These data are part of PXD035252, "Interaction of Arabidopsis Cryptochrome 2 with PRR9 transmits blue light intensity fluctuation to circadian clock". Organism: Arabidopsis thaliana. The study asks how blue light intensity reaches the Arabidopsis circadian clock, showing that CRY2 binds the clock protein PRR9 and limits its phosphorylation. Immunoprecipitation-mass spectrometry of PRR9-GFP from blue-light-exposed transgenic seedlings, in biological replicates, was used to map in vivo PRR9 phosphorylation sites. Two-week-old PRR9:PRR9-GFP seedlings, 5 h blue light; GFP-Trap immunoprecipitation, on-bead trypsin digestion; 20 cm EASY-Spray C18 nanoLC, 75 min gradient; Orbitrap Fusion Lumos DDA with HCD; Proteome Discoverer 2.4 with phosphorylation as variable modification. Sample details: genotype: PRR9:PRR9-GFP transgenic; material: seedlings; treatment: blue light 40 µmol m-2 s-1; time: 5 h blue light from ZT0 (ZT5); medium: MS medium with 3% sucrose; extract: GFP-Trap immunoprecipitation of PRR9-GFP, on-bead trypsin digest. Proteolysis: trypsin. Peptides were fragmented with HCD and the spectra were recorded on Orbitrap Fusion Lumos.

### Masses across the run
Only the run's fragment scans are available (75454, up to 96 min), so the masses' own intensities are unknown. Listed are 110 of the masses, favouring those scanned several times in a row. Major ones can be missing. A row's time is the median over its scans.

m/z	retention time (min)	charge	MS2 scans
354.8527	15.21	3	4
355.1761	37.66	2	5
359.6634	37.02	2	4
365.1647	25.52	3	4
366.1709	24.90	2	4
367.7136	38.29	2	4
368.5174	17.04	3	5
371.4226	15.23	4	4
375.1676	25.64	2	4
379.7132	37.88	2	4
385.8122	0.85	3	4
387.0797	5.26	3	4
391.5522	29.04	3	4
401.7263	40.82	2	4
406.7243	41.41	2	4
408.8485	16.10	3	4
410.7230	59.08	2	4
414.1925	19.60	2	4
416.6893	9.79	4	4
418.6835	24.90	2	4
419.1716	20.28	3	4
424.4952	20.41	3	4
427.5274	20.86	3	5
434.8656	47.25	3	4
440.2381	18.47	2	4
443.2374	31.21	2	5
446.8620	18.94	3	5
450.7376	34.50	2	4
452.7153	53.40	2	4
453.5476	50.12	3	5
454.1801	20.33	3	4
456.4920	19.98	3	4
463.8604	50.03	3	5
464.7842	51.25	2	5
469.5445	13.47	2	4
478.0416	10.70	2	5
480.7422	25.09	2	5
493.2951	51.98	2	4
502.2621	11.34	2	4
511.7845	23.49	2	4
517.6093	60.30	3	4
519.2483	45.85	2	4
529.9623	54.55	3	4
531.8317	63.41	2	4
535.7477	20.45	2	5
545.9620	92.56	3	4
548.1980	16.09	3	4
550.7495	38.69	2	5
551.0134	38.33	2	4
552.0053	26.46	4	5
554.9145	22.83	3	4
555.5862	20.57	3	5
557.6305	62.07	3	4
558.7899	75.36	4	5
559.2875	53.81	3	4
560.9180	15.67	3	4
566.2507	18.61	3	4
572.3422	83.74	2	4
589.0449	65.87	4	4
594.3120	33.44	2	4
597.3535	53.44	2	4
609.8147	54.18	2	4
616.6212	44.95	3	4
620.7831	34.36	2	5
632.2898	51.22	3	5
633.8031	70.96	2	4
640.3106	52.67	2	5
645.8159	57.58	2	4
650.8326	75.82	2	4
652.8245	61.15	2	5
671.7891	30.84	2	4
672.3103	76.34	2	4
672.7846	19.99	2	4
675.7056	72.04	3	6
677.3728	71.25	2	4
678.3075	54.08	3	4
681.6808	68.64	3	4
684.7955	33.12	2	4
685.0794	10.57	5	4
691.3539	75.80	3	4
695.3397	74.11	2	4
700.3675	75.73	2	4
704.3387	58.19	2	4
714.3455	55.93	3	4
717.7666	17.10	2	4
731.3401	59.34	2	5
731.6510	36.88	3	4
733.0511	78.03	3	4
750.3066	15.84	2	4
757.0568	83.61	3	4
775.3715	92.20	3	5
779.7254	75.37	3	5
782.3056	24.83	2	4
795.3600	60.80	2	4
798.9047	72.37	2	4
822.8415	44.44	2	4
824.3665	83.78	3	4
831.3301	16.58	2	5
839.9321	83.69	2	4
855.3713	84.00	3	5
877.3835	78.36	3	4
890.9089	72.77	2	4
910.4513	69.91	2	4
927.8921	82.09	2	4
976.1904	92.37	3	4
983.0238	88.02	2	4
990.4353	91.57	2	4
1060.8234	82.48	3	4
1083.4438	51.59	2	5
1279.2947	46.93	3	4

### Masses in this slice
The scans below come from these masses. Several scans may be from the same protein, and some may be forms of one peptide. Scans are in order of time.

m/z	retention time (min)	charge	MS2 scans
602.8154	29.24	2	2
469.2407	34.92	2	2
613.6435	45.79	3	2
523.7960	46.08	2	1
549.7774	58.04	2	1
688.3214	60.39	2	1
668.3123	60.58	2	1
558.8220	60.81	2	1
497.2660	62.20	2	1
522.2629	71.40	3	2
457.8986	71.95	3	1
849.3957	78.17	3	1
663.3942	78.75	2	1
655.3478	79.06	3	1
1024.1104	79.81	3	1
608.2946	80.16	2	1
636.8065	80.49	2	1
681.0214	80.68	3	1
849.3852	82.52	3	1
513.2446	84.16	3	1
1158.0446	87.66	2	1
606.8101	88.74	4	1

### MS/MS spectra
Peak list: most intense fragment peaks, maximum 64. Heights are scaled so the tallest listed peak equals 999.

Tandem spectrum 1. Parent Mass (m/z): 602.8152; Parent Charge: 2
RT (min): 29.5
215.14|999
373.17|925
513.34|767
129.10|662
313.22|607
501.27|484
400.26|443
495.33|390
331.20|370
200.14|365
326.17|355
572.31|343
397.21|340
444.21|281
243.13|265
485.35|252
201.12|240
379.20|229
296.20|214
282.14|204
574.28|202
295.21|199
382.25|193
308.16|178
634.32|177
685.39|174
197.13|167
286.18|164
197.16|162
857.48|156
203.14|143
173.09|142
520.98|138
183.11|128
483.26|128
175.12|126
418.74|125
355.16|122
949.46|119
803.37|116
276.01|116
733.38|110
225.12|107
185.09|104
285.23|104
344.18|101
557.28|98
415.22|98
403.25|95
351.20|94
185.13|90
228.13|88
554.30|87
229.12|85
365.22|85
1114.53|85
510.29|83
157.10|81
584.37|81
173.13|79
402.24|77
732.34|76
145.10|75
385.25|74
Fragment matches: {"634.32": "y8+", "733.38": "y9+ +V", "949.46": "y11+ +SE", "157.10": "b2+ +GV", "129.10": "a2+"}
Shortlist:
1. GVVSEVGGAGGTSK, 70%
Protein: hypothetical protein (AT9943_LOCUS13397, A0A7G2EWN5), if the peptide is right

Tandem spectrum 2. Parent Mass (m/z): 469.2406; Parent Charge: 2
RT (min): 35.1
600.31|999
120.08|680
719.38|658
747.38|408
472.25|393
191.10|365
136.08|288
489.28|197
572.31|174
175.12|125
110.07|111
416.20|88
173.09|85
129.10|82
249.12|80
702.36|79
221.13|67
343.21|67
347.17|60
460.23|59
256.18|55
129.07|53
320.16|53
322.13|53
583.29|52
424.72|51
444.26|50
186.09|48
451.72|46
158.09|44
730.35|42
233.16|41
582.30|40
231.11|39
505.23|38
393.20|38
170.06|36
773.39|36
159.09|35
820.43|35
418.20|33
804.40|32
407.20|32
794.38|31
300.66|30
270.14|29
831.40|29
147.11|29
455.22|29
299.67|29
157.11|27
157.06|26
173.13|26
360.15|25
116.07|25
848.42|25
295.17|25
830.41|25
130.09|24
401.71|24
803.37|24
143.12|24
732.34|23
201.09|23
Fragment matches: {"191.10": "y2+ +TA", "256.18": "b2+ +RV", "343.21": "b3+ +S", "472.25": "b4+ +E", "600.31": "b5+ +Q", "300.66": "b5++", "747.38": "b6+ +F", "848.42": "b7+ +T", "424.72": "b7++", "173.09": "y2-H2O+", "320.16": "y3-H2O+", "455.22": "b4-NH3+", "582.30": "b5-H2O+", "583.29": "b5-NH3+", "730.35": "b6-NH3+", "830.41": "b7-H2O+", "831.40": "b7-NH3+", "416.20": "b7-NH3++", "444.26": "a4+", "572.31": "a5+", "719.38": "a6+", "820.43": "a7+", "460.23": "precursor-H2O++", "221.13": "internal FT-CO", "231.11": "internal FT-H2O", "249.12": "internal FT", "120.08": "imm F"}
Shortlist:
1. RVSEQFTA, 99%
Protein: Tubulin beta-7 chain (TUBB7, P29515) (or a close relative)

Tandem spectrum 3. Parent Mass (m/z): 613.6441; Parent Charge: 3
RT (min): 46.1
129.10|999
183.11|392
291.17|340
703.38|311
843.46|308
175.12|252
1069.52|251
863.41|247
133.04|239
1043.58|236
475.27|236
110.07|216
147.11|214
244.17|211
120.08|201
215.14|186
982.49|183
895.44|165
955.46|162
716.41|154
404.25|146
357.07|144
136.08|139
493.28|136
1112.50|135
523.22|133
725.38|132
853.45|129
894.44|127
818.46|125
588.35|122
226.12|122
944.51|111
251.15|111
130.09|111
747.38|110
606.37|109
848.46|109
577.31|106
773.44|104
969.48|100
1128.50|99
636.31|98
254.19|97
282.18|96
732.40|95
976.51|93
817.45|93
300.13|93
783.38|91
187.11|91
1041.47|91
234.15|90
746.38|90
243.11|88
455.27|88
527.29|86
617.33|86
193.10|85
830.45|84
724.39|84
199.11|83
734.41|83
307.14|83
Fragment matches: {"147.11": "y1+ +K", "234.15": "y2+ +S", "291.17": "y3+ +G", "404.25": "y4+ +I", "703.38": "y7+ +GNQ", "863.41": "y8+ +C[+57.0215]", "493.28": "b4+", "606.37": "b5+ +I", "734.41": "b6+ +Q", "848.46": "b8+ +GG", "976.51": "b9+ +Q", "129.10": "y1-H2O+", "130.09": "y1-NH3+", "475.27": "b4-H2O+", "588.35": "b5-H2O+", "716.41": "b6-H2O+", "773.44": "b7-H2O+", "830.45": "b8-H2O+", "215.14": "a2+", "243.11": "internal QGG", "300.13": "internal GNQ", "110.07": "imm H", "133.04": "imm C(cam)"}
Shortlist:
1. EILHIQGGQC[+57.0215]GNQIGSK, 99%
Protein: Tubulin beta-7 chain (TUBB7, P29515) (or a close relative)

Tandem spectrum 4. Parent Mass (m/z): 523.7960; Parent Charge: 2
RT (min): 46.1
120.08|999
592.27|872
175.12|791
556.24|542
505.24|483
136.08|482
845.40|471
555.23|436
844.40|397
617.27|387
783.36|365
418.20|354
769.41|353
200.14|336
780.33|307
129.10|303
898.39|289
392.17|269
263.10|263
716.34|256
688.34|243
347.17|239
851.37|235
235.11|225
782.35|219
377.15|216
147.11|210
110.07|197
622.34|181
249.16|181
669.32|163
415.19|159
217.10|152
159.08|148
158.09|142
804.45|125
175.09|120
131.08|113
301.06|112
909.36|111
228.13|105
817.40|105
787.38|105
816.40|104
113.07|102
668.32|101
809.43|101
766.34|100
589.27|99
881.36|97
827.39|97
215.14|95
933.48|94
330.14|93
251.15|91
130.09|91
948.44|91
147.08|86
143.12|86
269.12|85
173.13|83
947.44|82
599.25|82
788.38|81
Fragment matches: nothing assigned
Shortlist: not identified

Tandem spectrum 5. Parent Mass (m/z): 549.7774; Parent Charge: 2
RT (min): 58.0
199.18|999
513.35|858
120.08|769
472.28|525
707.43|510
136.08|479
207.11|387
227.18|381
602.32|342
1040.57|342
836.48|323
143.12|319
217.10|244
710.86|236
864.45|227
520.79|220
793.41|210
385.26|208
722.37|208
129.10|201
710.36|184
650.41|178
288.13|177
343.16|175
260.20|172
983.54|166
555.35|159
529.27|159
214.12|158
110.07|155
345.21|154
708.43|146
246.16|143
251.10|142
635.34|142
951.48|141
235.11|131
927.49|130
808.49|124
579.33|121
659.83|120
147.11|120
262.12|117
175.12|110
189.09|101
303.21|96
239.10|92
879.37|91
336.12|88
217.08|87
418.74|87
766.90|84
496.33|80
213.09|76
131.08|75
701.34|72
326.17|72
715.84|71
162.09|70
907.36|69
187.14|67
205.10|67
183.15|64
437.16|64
Fragment matches: {"147.11": "y1+ +K", "260.20": "y2+ +L", "472.28": "y4+ +PD", "635.34": "y5+ +Y", "722.37": "y6+ +S", "793.41": "y7+ +A", "864.45": "y8+ +A", "951.48": "y9+ +S", "235.11": "b2+ +FS", "129.10": "y1-H2O+", "217.10": "b2-H2O+", "288.13": "b3-H2O+", "207.11": "a2+", "326.17": "internal PDL", "120.08": "imm F", "136.08": "imm Y"}
Shortlist:
1. FSAASYPDLK, 99%
Protein: Acetolactate synthase small subunit 1, chloroplastic (AHASS1, Q93YZ7)

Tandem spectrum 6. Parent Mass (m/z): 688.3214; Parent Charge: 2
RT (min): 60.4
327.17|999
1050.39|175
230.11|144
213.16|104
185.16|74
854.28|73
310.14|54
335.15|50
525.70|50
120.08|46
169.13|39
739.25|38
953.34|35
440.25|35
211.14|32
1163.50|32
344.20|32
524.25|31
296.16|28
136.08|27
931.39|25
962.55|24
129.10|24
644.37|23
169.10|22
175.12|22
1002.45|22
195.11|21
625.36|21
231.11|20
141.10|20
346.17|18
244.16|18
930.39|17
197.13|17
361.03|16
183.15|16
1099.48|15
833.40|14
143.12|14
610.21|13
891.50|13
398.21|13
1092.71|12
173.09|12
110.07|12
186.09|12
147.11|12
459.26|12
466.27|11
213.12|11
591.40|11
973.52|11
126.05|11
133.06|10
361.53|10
Fragment matches: {"175.12": "y1+ +R", "335.15": "y2+ +C[+57.0215]", "610.21": "y4+ +C[+57.0215]D", "739.25": "y5+ +E", "854.28": "y6+ +D", "953.34": "y7+ +V", "1050.39": "y8+ +P", "525.70": "y8++", "213.16": "b2+ +VL", "185.16": "a2+"}
Shortlist:
1. VLLPVDEC[+57.0215]DC[+57.0215]R, 99%
Protein: Protein OBERON 4 (OBE4, Q84TI3)

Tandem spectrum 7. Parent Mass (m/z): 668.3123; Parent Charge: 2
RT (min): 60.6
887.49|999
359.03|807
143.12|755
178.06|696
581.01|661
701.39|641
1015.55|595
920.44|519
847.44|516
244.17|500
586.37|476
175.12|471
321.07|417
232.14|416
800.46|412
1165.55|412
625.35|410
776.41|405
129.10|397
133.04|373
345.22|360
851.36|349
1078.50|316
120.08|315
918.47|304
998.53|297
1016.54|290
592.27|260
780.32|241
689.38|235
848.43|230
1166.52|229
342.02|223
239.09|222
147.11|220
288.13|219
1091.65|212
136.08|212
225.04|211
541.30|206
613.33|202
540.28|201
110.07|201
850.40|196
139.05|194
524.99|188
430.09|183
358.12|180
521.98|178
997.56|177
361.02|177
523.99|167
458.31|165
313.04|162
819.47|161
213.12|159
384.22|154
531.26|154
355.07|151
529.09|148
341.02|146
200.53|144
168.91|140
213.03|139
Fragment matches: {"175.12": "y1+ +R", "232.14": "y2+ +G", "345.22": "y3+ +L", "458.31": "y4+ +I", "586.37": "y5+ +Q", "701.39": "y6+ +D", "800.46": "y7+ +V", "887.49": "y8+ +S", "1015.55": "y9+ +Q", "321.07": "b2+ +C[+57.0215]C[+57.0215]", "998.53": "y9-NH3+", "133.04": "a1+"}
Shortlist:
1. C[+57.0215]C[+57.0215]QSVDQILGR, 99%
Protein: hypothetical protein (AT9943_LOCUS9876, A0A7G2EIJ0)

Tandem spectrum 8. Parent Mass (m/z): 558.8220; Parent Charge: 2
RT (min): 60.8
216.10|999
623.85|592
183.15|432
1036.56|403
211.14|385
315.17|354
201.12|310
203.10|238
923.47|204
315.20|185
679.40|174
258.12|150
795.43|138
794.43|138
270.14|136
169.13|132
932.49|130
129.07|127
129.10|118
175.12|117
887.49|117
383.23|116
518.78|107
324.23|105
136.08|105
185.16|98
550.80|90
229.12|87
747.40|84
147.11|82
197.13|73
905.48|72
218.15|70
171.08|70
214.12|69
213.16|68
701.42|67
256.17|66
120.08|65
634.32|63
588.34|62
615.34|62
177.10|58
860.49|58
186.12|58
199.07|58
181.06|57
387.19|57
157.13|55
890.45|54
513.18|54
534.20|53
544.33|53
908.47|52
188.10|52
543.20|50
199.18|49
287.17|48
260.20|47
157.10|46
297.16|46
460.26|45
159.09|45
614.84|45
Fragment matches: nothing assigned
Shortlist: no confident match
Seems to contain ions of: TNVIPIIEDARHPAK, charge 3, m/z 558.65; its peaks: y1+ 147.11, b2+ 216.10, y2+ 218.15, b3+ 315.17, y3+ 315.20, y6+ 679.40, y7+ 794.43, y8+ 923.47, y9+ 1036.56

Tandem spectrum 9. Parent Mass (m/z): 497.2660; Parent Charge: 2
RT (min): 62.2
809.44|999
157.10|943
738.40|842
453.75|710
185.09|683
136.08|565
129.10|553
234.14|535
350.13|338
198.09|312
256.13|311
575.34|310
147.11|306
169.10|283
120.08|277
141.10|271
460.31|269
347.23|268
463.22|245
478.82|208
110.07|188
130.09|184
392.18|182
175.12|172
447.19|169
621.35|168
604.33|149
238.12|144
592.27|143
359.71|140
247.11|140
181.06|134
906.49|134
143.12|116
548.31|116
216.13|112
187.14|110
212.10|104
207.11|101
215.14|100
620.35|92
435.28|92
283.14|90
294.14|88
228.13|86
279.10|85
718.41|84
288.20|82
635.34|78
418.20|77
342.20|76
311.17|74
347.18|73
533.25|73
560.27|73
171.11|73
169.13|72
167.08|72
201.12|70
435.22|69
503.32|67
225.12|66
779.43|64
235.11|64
Fragment matches: {"147.11": "y1+ +K", "234.14": "y2+ +S", "347.23": "y3+ +L", "460.31": "y4+ +L", "575.34": "y5+ +D", "738.40": "y6+ +Y", "809.44": "y7+ +A", "906.49": "y8+ +P", "453.75": "y8++", "185.09": "b2+ +SP", "256.13": "b3+ +A", "129.10": "y1-H2O+", "130.09": "y1-NH3+", "216.13": "y2-H2O+", "167.08": "b2-H2O+", "238.12": "b3-H2O+", "157.10": "a2+", "228.13": "a3+", "141.10": "internal PA-CO", "169.10": "internal PA", "201.12": "internal LS", "207.11": "internal AY-CO", "235.11": "internal AY", "279.10": "internal YD", "342.20": "internal DLL", "350.13": "internal AYD", "392.18": "internal YDL", "447.19": "internal PAYD", "463.22": "internal AYDL", "560.27": "internal PAYDL", "136.08": "imm Y"}
Shortlist:
1. SPAYDLLSK, 99%
Protein: Cyclin-dependent kinase E-1 (CDKE-1, Q84TI6)

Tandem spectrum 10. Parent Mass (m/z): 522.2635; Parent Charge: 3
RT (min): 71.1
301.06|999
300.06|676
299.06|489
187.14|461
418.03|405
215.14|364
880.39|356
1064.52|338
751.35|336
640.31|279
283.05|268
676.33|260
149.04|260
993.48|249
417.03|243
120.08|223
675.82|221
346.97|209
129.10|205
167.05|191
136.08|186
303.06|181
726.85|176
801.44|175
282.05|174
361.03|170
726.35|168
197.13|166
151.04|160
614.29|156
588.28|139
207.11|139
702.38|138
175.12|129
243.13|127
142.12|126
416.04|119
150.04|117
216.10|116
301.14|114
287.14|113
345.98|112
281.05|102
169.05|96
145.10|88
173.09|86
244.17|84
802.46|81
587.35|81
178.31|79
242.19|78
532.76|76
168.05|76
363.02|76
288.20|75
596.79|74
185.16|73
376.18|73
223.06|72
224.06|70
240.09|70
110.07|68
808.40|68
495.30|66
Fragment matches: {"175.12": "y1+ +R", "614.29": "y4+ +EYF", "751.35": "y5+ +H", "376.18": "y5++", "880.39": "y6+ +E", "993.48": "y7+ +L", "1064.52": "y8+ +A", "532.76": "y8++", "596.79": "y9++ +Q", "640.31": "y10++ +S", "675.82": "y11++ +A", "726.35": "y12++ +T", "215.14": "b2+ +IT", "588.28": "y9-NH3++", "197.13": "b2-H2O+", "187.14": "a2+", "287.14": "internal ASQ", "110.07": "imm H", "120.08": "imm F", "136.08": "imm Y", "676.33": "y11++ M+1", "726.85": "y12++ M+1"}
Shortlist:
1. ITASQALEHEYFR, 99%
Protein: Cyclin-dependent kinase E-1 (CDKE-1, Q84TI6)

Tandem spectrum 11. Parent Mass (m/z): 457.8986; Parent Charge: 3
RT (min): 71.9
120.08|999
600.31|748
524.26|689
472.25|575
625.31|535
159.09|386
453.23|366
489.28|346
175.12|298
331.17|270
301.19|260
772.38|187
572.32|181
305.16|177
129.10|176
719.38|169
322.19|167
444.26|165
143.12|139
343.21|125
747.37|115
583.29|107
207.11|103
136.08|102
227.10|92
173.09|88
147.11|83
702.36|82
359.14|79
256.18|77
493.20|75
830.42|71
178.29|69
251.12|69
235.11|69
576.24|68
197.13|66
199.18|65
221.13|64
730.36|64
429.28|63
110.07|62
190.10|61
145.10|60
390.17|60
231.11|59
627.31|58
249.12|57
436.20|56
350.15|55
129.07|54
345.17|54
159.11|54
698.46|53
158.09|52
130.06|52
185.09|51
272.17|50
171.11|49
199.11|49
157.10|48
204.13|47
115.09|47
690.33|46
Relative to scan 2, this peptide measures about 434.21 Da heavier. Shared peaks include scan 2's b2+, b3+, b4+, b5+ and b6+. Moved by the same mass: that scan's y2+ to 625.31 (y5+ here).
Fragment matches: {"175.12": "y1+ +R", "322.19": "y2+ +F", "453.23": "y3+ +M", "524.26": "y4+ +A", "625.31": "y5+ +T", "772.38": "y6+ +F", "256.18": "b2+ +RV", "343.21": "b3+ +S", "472.25": "b4+ +E", "600.31": "b5+ +Q", "747.37": "b6+ +F", "158.09": "y1-NH3+", "305.16": "y2-NH3+", "436.20": "y3-NH3+", "120.08": "b2-NH3++", "583.29": "b5-NH3+", "730.36": "b6-NH3+", "830.42": "b7-H2O+", "444.26": "a4+", "572.32": "a5+", "719.38": "a6+", "145.10": "internal TA-CO", "173.09": "internal TA", "221.13": "internal FT-CO", "231.11": "internal FT-H2O", "249.12": "internal FT", "350.15": "internal AMF"}
Shortlist:
1. RVSEQFTAMFR, 99%
Protein: Tubulin beta-7 chain (TUBB7, P29515) (or a close relative)

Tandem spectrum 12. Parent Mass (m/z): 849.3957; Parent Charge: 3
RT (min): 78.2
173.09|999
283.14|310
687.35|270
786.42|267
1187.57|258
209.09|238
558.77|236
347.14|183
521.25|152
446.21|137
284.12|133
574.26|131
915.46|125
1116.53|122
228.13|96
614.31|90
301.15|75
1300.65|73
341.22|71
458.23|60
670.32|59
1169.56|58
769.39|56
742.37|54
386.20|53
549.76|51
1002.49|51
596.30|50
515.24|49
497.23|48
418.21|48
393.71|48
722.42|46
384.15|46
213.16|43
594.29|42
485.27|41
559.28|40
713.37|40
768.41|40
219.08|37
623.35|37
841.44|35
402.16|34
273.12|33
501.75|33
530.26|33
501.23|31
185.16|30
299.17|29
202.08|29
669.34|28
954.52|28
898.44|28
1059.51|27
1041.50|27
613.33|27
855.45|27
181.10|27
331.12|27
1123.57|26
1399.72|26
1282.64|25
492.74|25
Fragment matches: {"669.34": "y5+", "1002.49": "b8+", "501.75": "b8++", "1059.51": "b9+ +G", "530.26": "b9++", "1116.53": "b10+ +G", "558.77": "b10++", "492.74": "b8-H2O++", "1041.50": "b9-H2O+", "521.25": "b9-H2O++", "549.76": "b10-H2O++"}
Shortlist:
1. REVIWGM[+15.9949]NGGQTTEQGDC[+57.0215]SKFK as its M+2 isotope, 40%
Protein: hypothetical protein (AT9943_LOCUS9876, A0A7G2EIJ0), if the peptide is right

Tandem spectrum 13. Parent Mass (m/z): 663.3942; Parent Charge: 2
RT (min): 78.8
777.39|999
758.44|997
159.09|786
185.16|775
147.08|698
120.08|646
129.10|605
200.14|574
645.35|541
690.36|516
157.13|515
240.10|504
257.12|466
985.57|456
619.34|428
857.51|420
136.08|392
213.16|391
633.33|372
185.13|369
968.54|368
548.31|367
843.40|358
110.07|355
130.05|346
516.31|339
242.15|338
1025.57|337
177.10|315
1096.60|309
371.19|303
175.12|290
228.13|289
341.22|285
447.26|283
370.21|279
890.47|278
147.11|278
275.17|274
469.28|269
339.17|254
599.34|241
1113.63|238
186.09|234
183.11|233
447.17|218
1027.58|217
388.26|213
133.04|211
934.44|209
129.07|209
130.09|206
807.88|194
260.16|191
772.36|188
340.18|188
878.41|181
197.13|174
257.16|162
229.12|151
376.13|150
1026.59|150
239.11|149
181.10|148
Fragment matches: {"147.11": "y1+ +K", "275.17": "y2+ +Q", "388.26": "y3+ +L", "516.31": "y4+ +Q", "645.35": "y5+ +E", "758.44": "y6+ +I", "857.51": "y7+ +V", "985.57": "y8+ +Q", "1113.63": "y9+ +Q", "213.16": "b2+ +VL", "341.22": "b3+ +Q", "469.28": "b4+ +Q", "129.10": "y1-H2O+", "130.09": "y1-NH3+", "257.16": "y2-H2O+", "968.54": "y8-NH3+", "1096.60": "y9-NH3+", "548.31": "y9-H2O++", "185.16": "a2+", "370.21": "internal LQQ", "371.19": "internal IEQ"}
Shortlist:
1. VLQQVIEQLQK, 99%
Protein: Acetolactate synthase small subunit 1, chloroplastic (AHASS1, Q93YZ7)

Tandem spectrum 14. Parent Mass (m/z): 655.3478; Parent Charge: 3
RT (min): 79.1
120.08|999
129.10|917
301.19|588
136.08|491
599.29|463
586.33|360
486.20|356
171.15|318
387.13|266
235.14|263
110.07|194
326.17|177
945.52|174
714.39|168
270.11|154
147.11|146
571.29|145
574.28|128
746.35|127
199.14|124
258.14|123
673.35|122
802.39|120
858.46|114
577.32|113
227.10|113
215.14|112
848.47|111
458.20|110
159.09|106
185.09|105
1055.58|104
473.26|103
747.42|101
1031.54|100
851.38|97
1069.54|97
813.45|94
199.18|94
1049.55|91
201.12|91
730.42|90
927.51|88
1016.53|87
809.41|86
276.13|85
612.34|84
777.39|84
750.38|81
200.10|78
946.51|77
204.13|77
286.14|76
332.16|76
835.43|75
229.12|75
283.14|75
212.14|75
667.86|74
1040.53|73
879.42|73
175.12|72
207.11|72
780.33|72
Fragment matches: {"147.11": "y1+ +K", "204.13": "y2+ +G", "301.19": "y3+ +P", "574.28": "y6+ +TGD", "673.35": "y7+ +V", "802.39": "y8+ +E", "1016.53": "y10+ +TI", "199.14": "b2+ +VV", "835.43": "b8+", "1049.55": "b10+ +LT", "129.10": "y1-H2O+", "1031.54": "b10-H2O+", "171.15": "a2+", "258.14": "internal VTG", "270.11": "internal GDP", "110.07": "imm H"}
Shortlist:
1. VVDIAEHALTIEVTGDPGK, 99%
Protein: Acetolactate synthase small subunit 1, chloroplastic (AHASS1, Q93YZ7)

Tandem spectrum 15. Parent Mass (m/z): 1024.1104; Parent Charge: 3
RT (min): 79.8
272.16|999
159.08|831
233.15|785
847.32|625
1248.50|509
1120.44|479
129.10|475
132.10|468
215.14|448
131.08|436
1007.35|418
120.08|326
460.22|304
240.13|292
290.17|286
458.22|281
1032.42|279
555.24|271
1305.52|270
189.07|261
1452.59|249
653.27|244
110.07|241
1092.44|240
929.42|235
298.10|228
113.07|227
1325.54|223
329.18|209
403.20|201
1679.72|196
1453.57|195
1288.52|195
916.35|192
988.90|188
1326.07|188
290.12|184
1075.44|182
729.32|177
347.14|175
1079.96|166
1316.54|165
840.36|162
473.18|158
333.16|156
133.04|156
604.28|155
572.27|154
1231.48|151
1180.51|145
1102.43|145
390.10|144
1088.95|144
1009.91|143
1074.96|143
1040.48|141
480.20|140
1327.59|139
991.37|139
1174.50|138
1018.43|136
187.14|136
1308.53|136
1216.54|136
Fragment matches: {"132.10": "y1+ +L", "233.15": "y2+ +T", "290.17": "y3+ +G", "329.18": "b3+ +KEA", "458.22": "b4+ +E", "572.27": "b5+ +N", "847.32": "b7+ +C[+57.0215]D", "1007.35": "b8+ +C[+57.0215]", "1120.44": "b9+ +L", "1248.50": "b10+ +Q", "1305.52": "b11+ +G", "653.27": "b11++", "1452.59": "b12+ +F", "1679.72": "b14+ +QV", "840.36": "b14++", "988.90": "b16++ +C[+57.0215]H", "1032.42": "b17++ +S", "1088.95": "b18++ +L", "1174.50": "b21++ +GGG", "1325.54": "b25++", "215.14": "y2-H2O+", "272.16": "y3-H2O+", "403.20": "y4-H2O+", "460.22": "y5-H2O+", "604.28": "y7-H2O+", "240.13": "b2-H2O+", "555.24": "b5-NH3+", "1102.43": "b9-H2O+", "1231.48": "b10-NH3+", "1079.96": "b18-H2O++", "1316.54": "b25-H2O++", "1092.44": "a9+", "1018.43": "precursor-NH3+++", "131.08": "internal GT-CO", "159.08": "internal GT", "189.07": "internal GM", "290.12": "internal MGT", "298.10": "internal C[+57.0215]H", "333.16": "internal QGF", "347.14": "internal GMGT", "390.10": "internal NC[+57.0215]D", "110.07": "imm H", "120.08": "imm F", "133.04": "imm C(cam)"}
Shortlist:
1. KEAENC[+57.0215]DC[+57.0215]LQGFQVC[+57.0215]HSLGGGTGSGMGTL, 99%
Protein: Tubulin beta-7 chain (TUBB7, P29515) (or a close relative)

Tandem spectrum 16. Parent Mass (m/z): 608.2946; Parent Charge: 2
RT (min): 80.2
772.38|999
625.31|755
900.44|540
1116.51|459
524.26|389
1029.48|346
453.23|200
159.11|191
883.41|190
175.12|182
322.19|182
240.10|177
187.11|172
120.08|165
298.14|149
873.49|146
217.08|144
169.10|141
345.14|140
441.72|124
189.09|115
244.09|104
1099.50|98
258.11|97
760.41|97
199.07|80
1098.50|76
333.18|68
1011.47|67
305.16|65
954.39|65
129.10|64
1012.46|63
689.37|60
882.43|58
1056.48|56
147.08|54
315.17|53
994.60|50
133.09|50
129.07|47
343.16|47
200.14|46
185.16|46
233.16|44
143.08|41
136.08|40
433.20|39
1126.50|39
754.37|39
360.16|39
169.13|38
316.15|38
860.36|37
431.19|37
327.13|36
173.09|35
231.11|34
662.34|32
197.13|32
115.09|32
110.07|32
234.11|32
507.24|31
Relative to scan 11, this peptide measures about 156.10 Da lighter. Shared peaks include that scan's y1+, y2+, y3+, y4+, y5+ and y6+. Moved by the same mass: that scan's b3+ to 187.11 (b2+ here), b4+ to 316.15 (b3+ here).
Fragment matches: {"175.12": "y1+ +R", "322.19": "y2+ +F", "453.23": "y3+ +M", "524.26": "y4+ +A", "625.31": "y5+ +T", "772.38": "y6+ +F", "900.44": "y7+ +Q", "1029.48": "y8+ +E", "1116.51": "y9+ +S", "187.11": "b2+ +VS", "316.15": "b3+ +E", "305.16": "y2-NH3+", "507.24": "y4-NH3+", "754.37": "y6-H2O+", "882.43": "y7-H2O+", "883.41": "y7-NH3+", "441.72": "y7-H2O++", "1011.47": "y8-H2O+", "1012.46": "y8-NH3+", "1098.50": "y9-H2O+", "169.10": "b2-H2O+", "298.14": "b3-H2O+", "159.11": "a2+", "173.09": "internal TA", "189.09": "internal SE-CO", "199.07": "internal SE-H2O", "217.08": "internal SE", "240.10": "internal EQ-H2O", "258.11": "internal EQ", "327.13": "internal SEQ-H2O", "345.14": "internal SEQ", "120.08": "imm F", "1099.50": "y9-H2O+ M+1"}
Shortlist:
1. VSEQFTAMFR, 99%
Protein: Tubulin beta-7 chain (TUBB7, P29515) (or a close relative)

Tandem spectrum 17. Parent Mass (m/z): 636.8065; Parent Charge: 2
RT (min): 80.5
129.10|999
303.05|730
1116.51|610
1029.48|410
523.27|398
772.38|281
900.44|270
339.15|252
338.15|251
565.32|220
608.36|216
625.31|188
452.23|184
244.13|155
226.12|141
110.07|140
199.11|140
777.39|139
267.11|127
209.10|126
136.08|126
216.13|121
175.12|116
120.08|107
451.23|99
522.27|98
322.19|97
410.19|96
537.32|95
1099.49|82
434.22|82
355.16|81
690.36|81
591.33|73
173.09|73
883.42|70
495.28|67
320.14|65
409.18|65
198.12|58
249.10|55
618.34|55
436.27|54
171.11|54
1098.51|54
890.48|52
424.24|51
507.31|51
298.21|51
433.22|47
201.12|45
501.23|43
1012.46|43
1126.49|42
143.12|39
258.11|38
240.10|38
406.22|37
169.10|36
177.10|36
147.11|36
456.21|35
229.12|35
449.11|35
Compared with scan 16, this peptide measures about 57.02 Da heavier. Recurring here: scan 16's y1+, y2+, y5+, y6+, y7+, y8+ and y9+. Moved by the same mass: that scan's b2+ to 244.13.
Fragment matches: {"175.12": "y1+ +R", "322.19": "y2+ +F", "625.31": "y5+ +TAM", "772.38": "y6+ +F", "900.44": "y7+ +Q", "1029.48": "y8+ +E", "1116.51": "y9+ +S", "244.13": "b2+ +[+57.0215]-VS", "501.23": "b4+ +EQ", "883.42": "y7-NH3+", "1012.46": "y8-NH3+", "1099.49": "y9-NH3+", "226.12": "b2-H2O+", "355.16": "b3-H2O+", "129.10": "a1+", "216.13": "a2+", "173.09": "internal TA", "240.10": "internal EQ-H2O", "258.11": "internal EQ", "120.08": "imm F"}
Shortlist:
1. [+57.0215]-VSEQFTAMFR, 75%
Protein: Tubulin beta-7 chain (TUBB7, P29515) (or a close relative), if the peptide is right

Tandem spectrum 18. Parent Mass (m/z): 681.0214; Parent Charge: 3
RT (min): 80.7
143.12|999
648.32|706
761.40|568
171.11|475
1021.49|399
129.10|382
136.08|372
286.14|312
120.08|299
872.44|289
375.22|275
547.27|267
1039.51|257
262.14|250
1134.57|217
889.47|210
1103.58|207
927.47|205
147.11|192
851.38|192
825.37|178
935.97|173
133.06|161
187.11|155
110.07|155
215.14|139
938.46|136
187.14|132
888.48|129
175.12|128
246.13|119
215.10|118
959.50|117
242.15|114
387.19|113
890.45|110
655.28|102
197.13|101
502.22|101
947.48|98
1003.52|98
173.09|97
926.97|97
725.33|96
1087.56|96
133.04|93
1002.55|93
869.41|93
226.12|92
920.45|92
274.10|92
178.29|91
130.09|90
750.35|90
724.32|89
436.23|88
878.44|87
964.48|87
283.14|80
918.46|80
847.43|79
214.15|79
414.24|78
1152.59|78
Fragment matches: {"147.11": "y1+ +K", "262.14": "y2+ +D", "375.22": "y3+ +L", "547.27": "y5+ +GD", "648.32": "y6+ +T", "761.40": "y7+ +L", "889.47": "y8+ +Q", "1002.55": "y9+ +L", "1103.58": "y10+ +T", "935.97": "y17++", "171.11": "b2+ +AV", "286.14": "b3+ +D", "724.32": "b7+", "825.37": "b8+ +T", "938.46": "b9+ +I", "1039.51": "b10+ +T", "1152.59": "b11+ +L", "890.45": "b17++", "129.10": "y1-H2O+", "130.09": "y1-NH3+", "872.44": "y8-NH3+", "436.23": "y8-H2O++", "926.97": "y17-H2O++", "927.47": "y17-NH3++", "920.45": "b9-H2O+", "1021.49": "b10-H2O+", "1134.57": "b11-H2O+", "143.12": "a2+", "187.11": "internal VS", "187.14": "internal TI-CO", "197.13": "internal TI-H2O", "214.15": "internal LQ-CO", "215.10": "internal VD", "215.14": "internal TI", "242.15": "internal LQ", "387.19": "internal LTGD", "110.07": "imm H"}
Shortlist:
1. AVDVSDHTITLQLTGDLDK, 99%
Protein: Acetolactate synthase small subunit 1, chloroplastic (AHASS1, Q93YZ7)

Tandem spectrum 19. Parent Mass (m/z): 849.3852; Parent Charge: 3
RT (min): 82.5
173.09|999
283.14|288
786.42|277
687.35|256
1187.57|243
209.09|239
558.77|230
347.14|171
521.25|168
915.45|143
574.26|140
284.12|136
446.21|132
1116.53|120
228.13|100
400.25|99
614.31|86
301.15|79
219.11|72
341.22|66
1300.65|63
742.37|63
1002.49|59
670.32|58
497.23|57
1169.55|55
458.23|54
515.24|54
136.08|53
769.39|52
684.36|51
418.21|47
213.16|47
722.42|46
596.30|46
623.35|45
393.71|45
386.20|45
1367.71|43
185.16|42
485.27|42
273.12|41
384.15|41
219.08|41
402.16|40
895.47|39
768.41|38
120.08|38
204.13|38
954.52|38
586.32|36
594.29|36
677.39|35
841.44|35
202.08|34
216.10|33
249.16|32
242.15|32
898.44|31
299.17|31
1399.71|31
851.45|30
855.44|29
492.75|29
Fragment matches: nothing assigned
Shortlist: unassigned

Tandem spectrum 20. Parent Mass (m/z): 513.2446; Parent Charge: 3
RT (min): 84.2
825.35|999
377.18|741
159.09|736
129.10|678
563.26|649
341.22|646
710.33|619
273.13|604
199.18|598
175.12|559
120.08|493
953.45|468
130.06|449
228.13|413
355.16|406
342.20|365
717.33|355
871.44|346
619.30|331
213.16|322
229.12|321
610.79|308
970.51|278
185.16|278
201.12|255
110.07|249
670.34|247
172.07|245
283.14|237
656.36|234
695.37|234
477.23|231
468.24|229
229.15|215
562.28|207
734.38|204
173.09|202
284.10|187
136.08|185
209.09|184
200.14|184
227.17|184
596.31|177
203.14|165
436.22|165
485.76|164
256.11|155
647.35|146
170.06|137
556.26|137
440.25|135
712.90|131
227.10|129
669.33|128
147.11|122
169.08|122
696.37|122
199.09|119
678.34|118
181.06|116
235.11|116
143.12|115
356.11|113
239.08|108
Fragment matches: {"175.12": "y1+ +R", "377.18": "y3+ +SD", "563.26": "y4+ +W", "710.33": "y5+ +F", "825.35": "y6+ +D", "953.45": "y7+ +K", "477.23": "y7++", "562.28": "y9++ +GL", "619.30": "y10++ +N", "610.79": "y10-NH3++", "284.10": "b2-NH3+", "273.13": "a2+", "120.08": "imm F", "159.09": "imm W"}
Shortlist:
1. NWNGLKDFWSDR, 99%
Protein: Succinate dehydrogenase subunit 6, mitochondrial (SDH6, Q941A6)

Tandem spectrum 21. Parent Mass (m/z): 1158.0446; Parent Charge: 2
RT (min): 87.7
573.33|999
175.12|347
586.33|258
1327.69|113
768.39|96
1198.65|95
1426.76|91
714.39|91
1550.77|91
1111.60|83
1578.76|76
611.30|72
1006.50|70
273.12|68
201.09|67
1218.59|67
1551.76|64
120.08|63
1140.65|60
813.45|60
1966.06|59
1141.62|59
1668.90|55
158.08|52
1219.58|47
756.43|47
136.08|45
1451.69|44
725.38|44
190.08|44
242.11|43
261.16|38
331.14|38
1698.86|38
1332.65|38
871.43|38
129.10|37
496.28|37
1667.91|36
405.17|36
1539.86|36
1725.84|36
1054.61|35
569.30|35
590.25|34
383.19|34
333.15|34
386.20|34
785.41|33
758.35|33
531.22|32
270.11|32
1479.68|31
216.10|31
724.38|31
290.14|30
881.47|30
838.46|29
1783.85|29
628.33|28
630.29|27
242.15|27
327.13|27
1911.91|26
Fragment matches: {"190.08": "y2+ +GN", "242.11": "b3+ +SGP", "405.17": "b4+ +Y", "590.25": "b6+ +GQ", "1006.50": "b9+ +IFR", "1218.59": "b11+ +PD", "1332.65": "b12+ +N", "1479.68": "b13+ +F", "1578.76": "b14+ +V", "1725.84": "b15+ +F", "1451.69": "a13+", "1550.77": "a14+", "120.08": "imm F", "136.08": "imm Y"}
Shortlist:
1. SGPYGQIFRPDNFVFGQSGAGN, 90%
Protein: Tubulin beta-7 chain (TUBB7, P29515) (or a close relative)

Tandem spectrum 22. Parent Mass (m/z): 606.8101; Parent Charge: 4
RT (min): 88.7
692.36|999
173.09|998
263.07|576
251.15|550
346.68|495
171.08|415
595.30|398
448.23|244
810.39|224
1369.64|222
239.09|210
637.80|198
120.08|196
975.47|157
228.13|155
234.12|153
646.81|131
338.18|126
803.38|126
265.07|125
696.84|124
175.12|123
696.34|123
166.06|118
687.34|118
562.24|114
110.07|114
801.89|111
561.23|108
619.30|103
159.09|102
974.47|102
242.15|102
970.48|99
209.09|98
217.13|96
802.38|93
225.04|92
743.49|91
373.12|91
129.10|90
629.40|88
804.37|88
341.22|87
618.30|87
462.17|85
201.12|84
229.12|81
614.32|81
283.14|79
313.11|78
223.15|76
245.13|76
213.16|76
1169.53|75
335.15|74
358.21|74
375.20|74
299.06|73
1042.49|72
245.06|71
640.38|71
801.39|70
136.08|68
Fragment matches: {"175.12": "y1+ +R", "335.15": "y2+ +C[+57.0215]", "448.23": "y3+ +L", "595.30": "y4+ +F", "692.36": "y5+ +P", "346.68": "y5++", "251.15": "b2+ +LH", "338.18": "b3+ +S", "646.81": "b12++", "696.34": "b13++ +V", "810.39": "b15++ +LD", "217.13": "b4-H2O++", "637.80": "b12-H2O++", "687.34": "b13-H2O++", "801.39": "b15-H2O++", "223.15": "a2+", "201.12": "internal SI", "213.16": "internal VL", "229.12": "internal ID", "245.13": "internal PF", "358.21": "internal LPF", "110.07": "imm H", "120.08": "imm F", "696.84": "b13++ M+1", "801.89": "b15-H2O++ M+1"}
Shortlist:
1. LHSIIDAC[+57.0215]HSGTVLDLPFLC[+57.0215]R, 99%
Protein: Metacaspase-1 (AMC1, Q7XJE6)

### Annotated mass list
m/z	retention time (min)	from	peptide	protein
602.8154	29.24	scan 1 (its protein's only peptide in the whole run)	GVVSEVGGAGGTSK (uncertain)	hypothetical protein (A0A7G2EWN5), if the peptide is right (rests on one peptide)
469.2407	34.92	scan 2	RVSEQFTA	TUBB7 (or a close relative)
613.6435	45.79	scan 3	EILHIQGGQC[+57.0215]GNQIGSK	TUBB7 (or a close relative)
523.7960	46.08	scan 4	unknown	-
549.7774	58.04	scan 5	FSAASYPDLK	AHASS1
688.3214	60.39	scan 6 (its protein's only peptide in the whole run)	VLLPVDEC[+57.0215]DC[+57.0215]R	OBE4 (rests on one peptide)
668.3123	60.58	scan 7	C[+57.0215]C[+57.0215]QSVDQILGR	hypothetical protein (A0A7G2EIJ0)
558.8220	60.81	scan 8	unknown	-
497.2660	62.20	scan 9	SPAYDLLSK	CDKE-1
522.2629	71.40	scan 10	ITASQALEHEYFR	CDKE-1
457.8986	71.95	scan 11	RVSEQFTAMFR	TUBB7 (or a close relative)
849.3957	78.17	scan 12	REVIWGM[+15.9949]NGGQTTEQGDC[+57.0215]SKFK as its M+2 isotope (only a guess)	hypothetical protein (A0A7G2EIJ0), if the peptide is right
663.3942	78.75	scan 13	VLQQVIEQLQK	AHASS1
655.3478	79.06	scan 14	VVDIAEHALTIEVTGDPGK	AHASS1
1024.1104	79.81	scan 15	KEAENC[+57.0215]DC[+57.0215]LQGFQVC[+57.0215]HSLGGGTGSGMGTL	TUBB7 (or a close relative)
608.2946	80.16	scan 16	VSEQFTAMFR	TUBB7 (or a close relative)
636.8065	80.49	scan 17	[+57.0215]-VSEQFTAMFR (uncertain)	TUBB7 (or a close relative), if the peptide is right
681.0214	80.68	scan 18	AVDVSDHTITLQLTGDLDK	AHASS1
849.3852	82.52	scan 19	unknown	-
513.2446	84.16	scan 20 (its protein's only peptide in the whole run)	NWNGLKDFWSDR	SDH6 (rests on one peptide)
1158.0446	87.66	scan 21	SGPYGQIFRPDNFVFGQSGAGN	TUBB7 (or a close relative)
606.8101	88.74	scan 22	LHSIIDAC[+57.0215]HSGTVLDLPFLC[+57.0215]R	AMC1

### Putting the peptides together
- Scans 2, 3, 11, 15, 16 and 21: 6 peptides of Tubulin beta-7 chain (TUBB7, P29515). These scans cover residues 3-19, 78-99, 122-150 and 380-390 of its 449 residues. Each could also come from a close relative. Scan 17 may belong here too.
- Scans 5, 13, 14 and 18: 4 peptides of Acetolactate synthase small subunit 1, chloroplastic (AHASS1, Q93YZ7). These scans cover residues 138-148, 194-212, 250-259 and 429-447 of its 491 residues.
- Scans 9 and 10: 2 peptides of Cyclin-dependent kinase E-1 (CDKE-1, Q84TI6). These scans cover residues 304-312 and 322-334 of its 470 residues.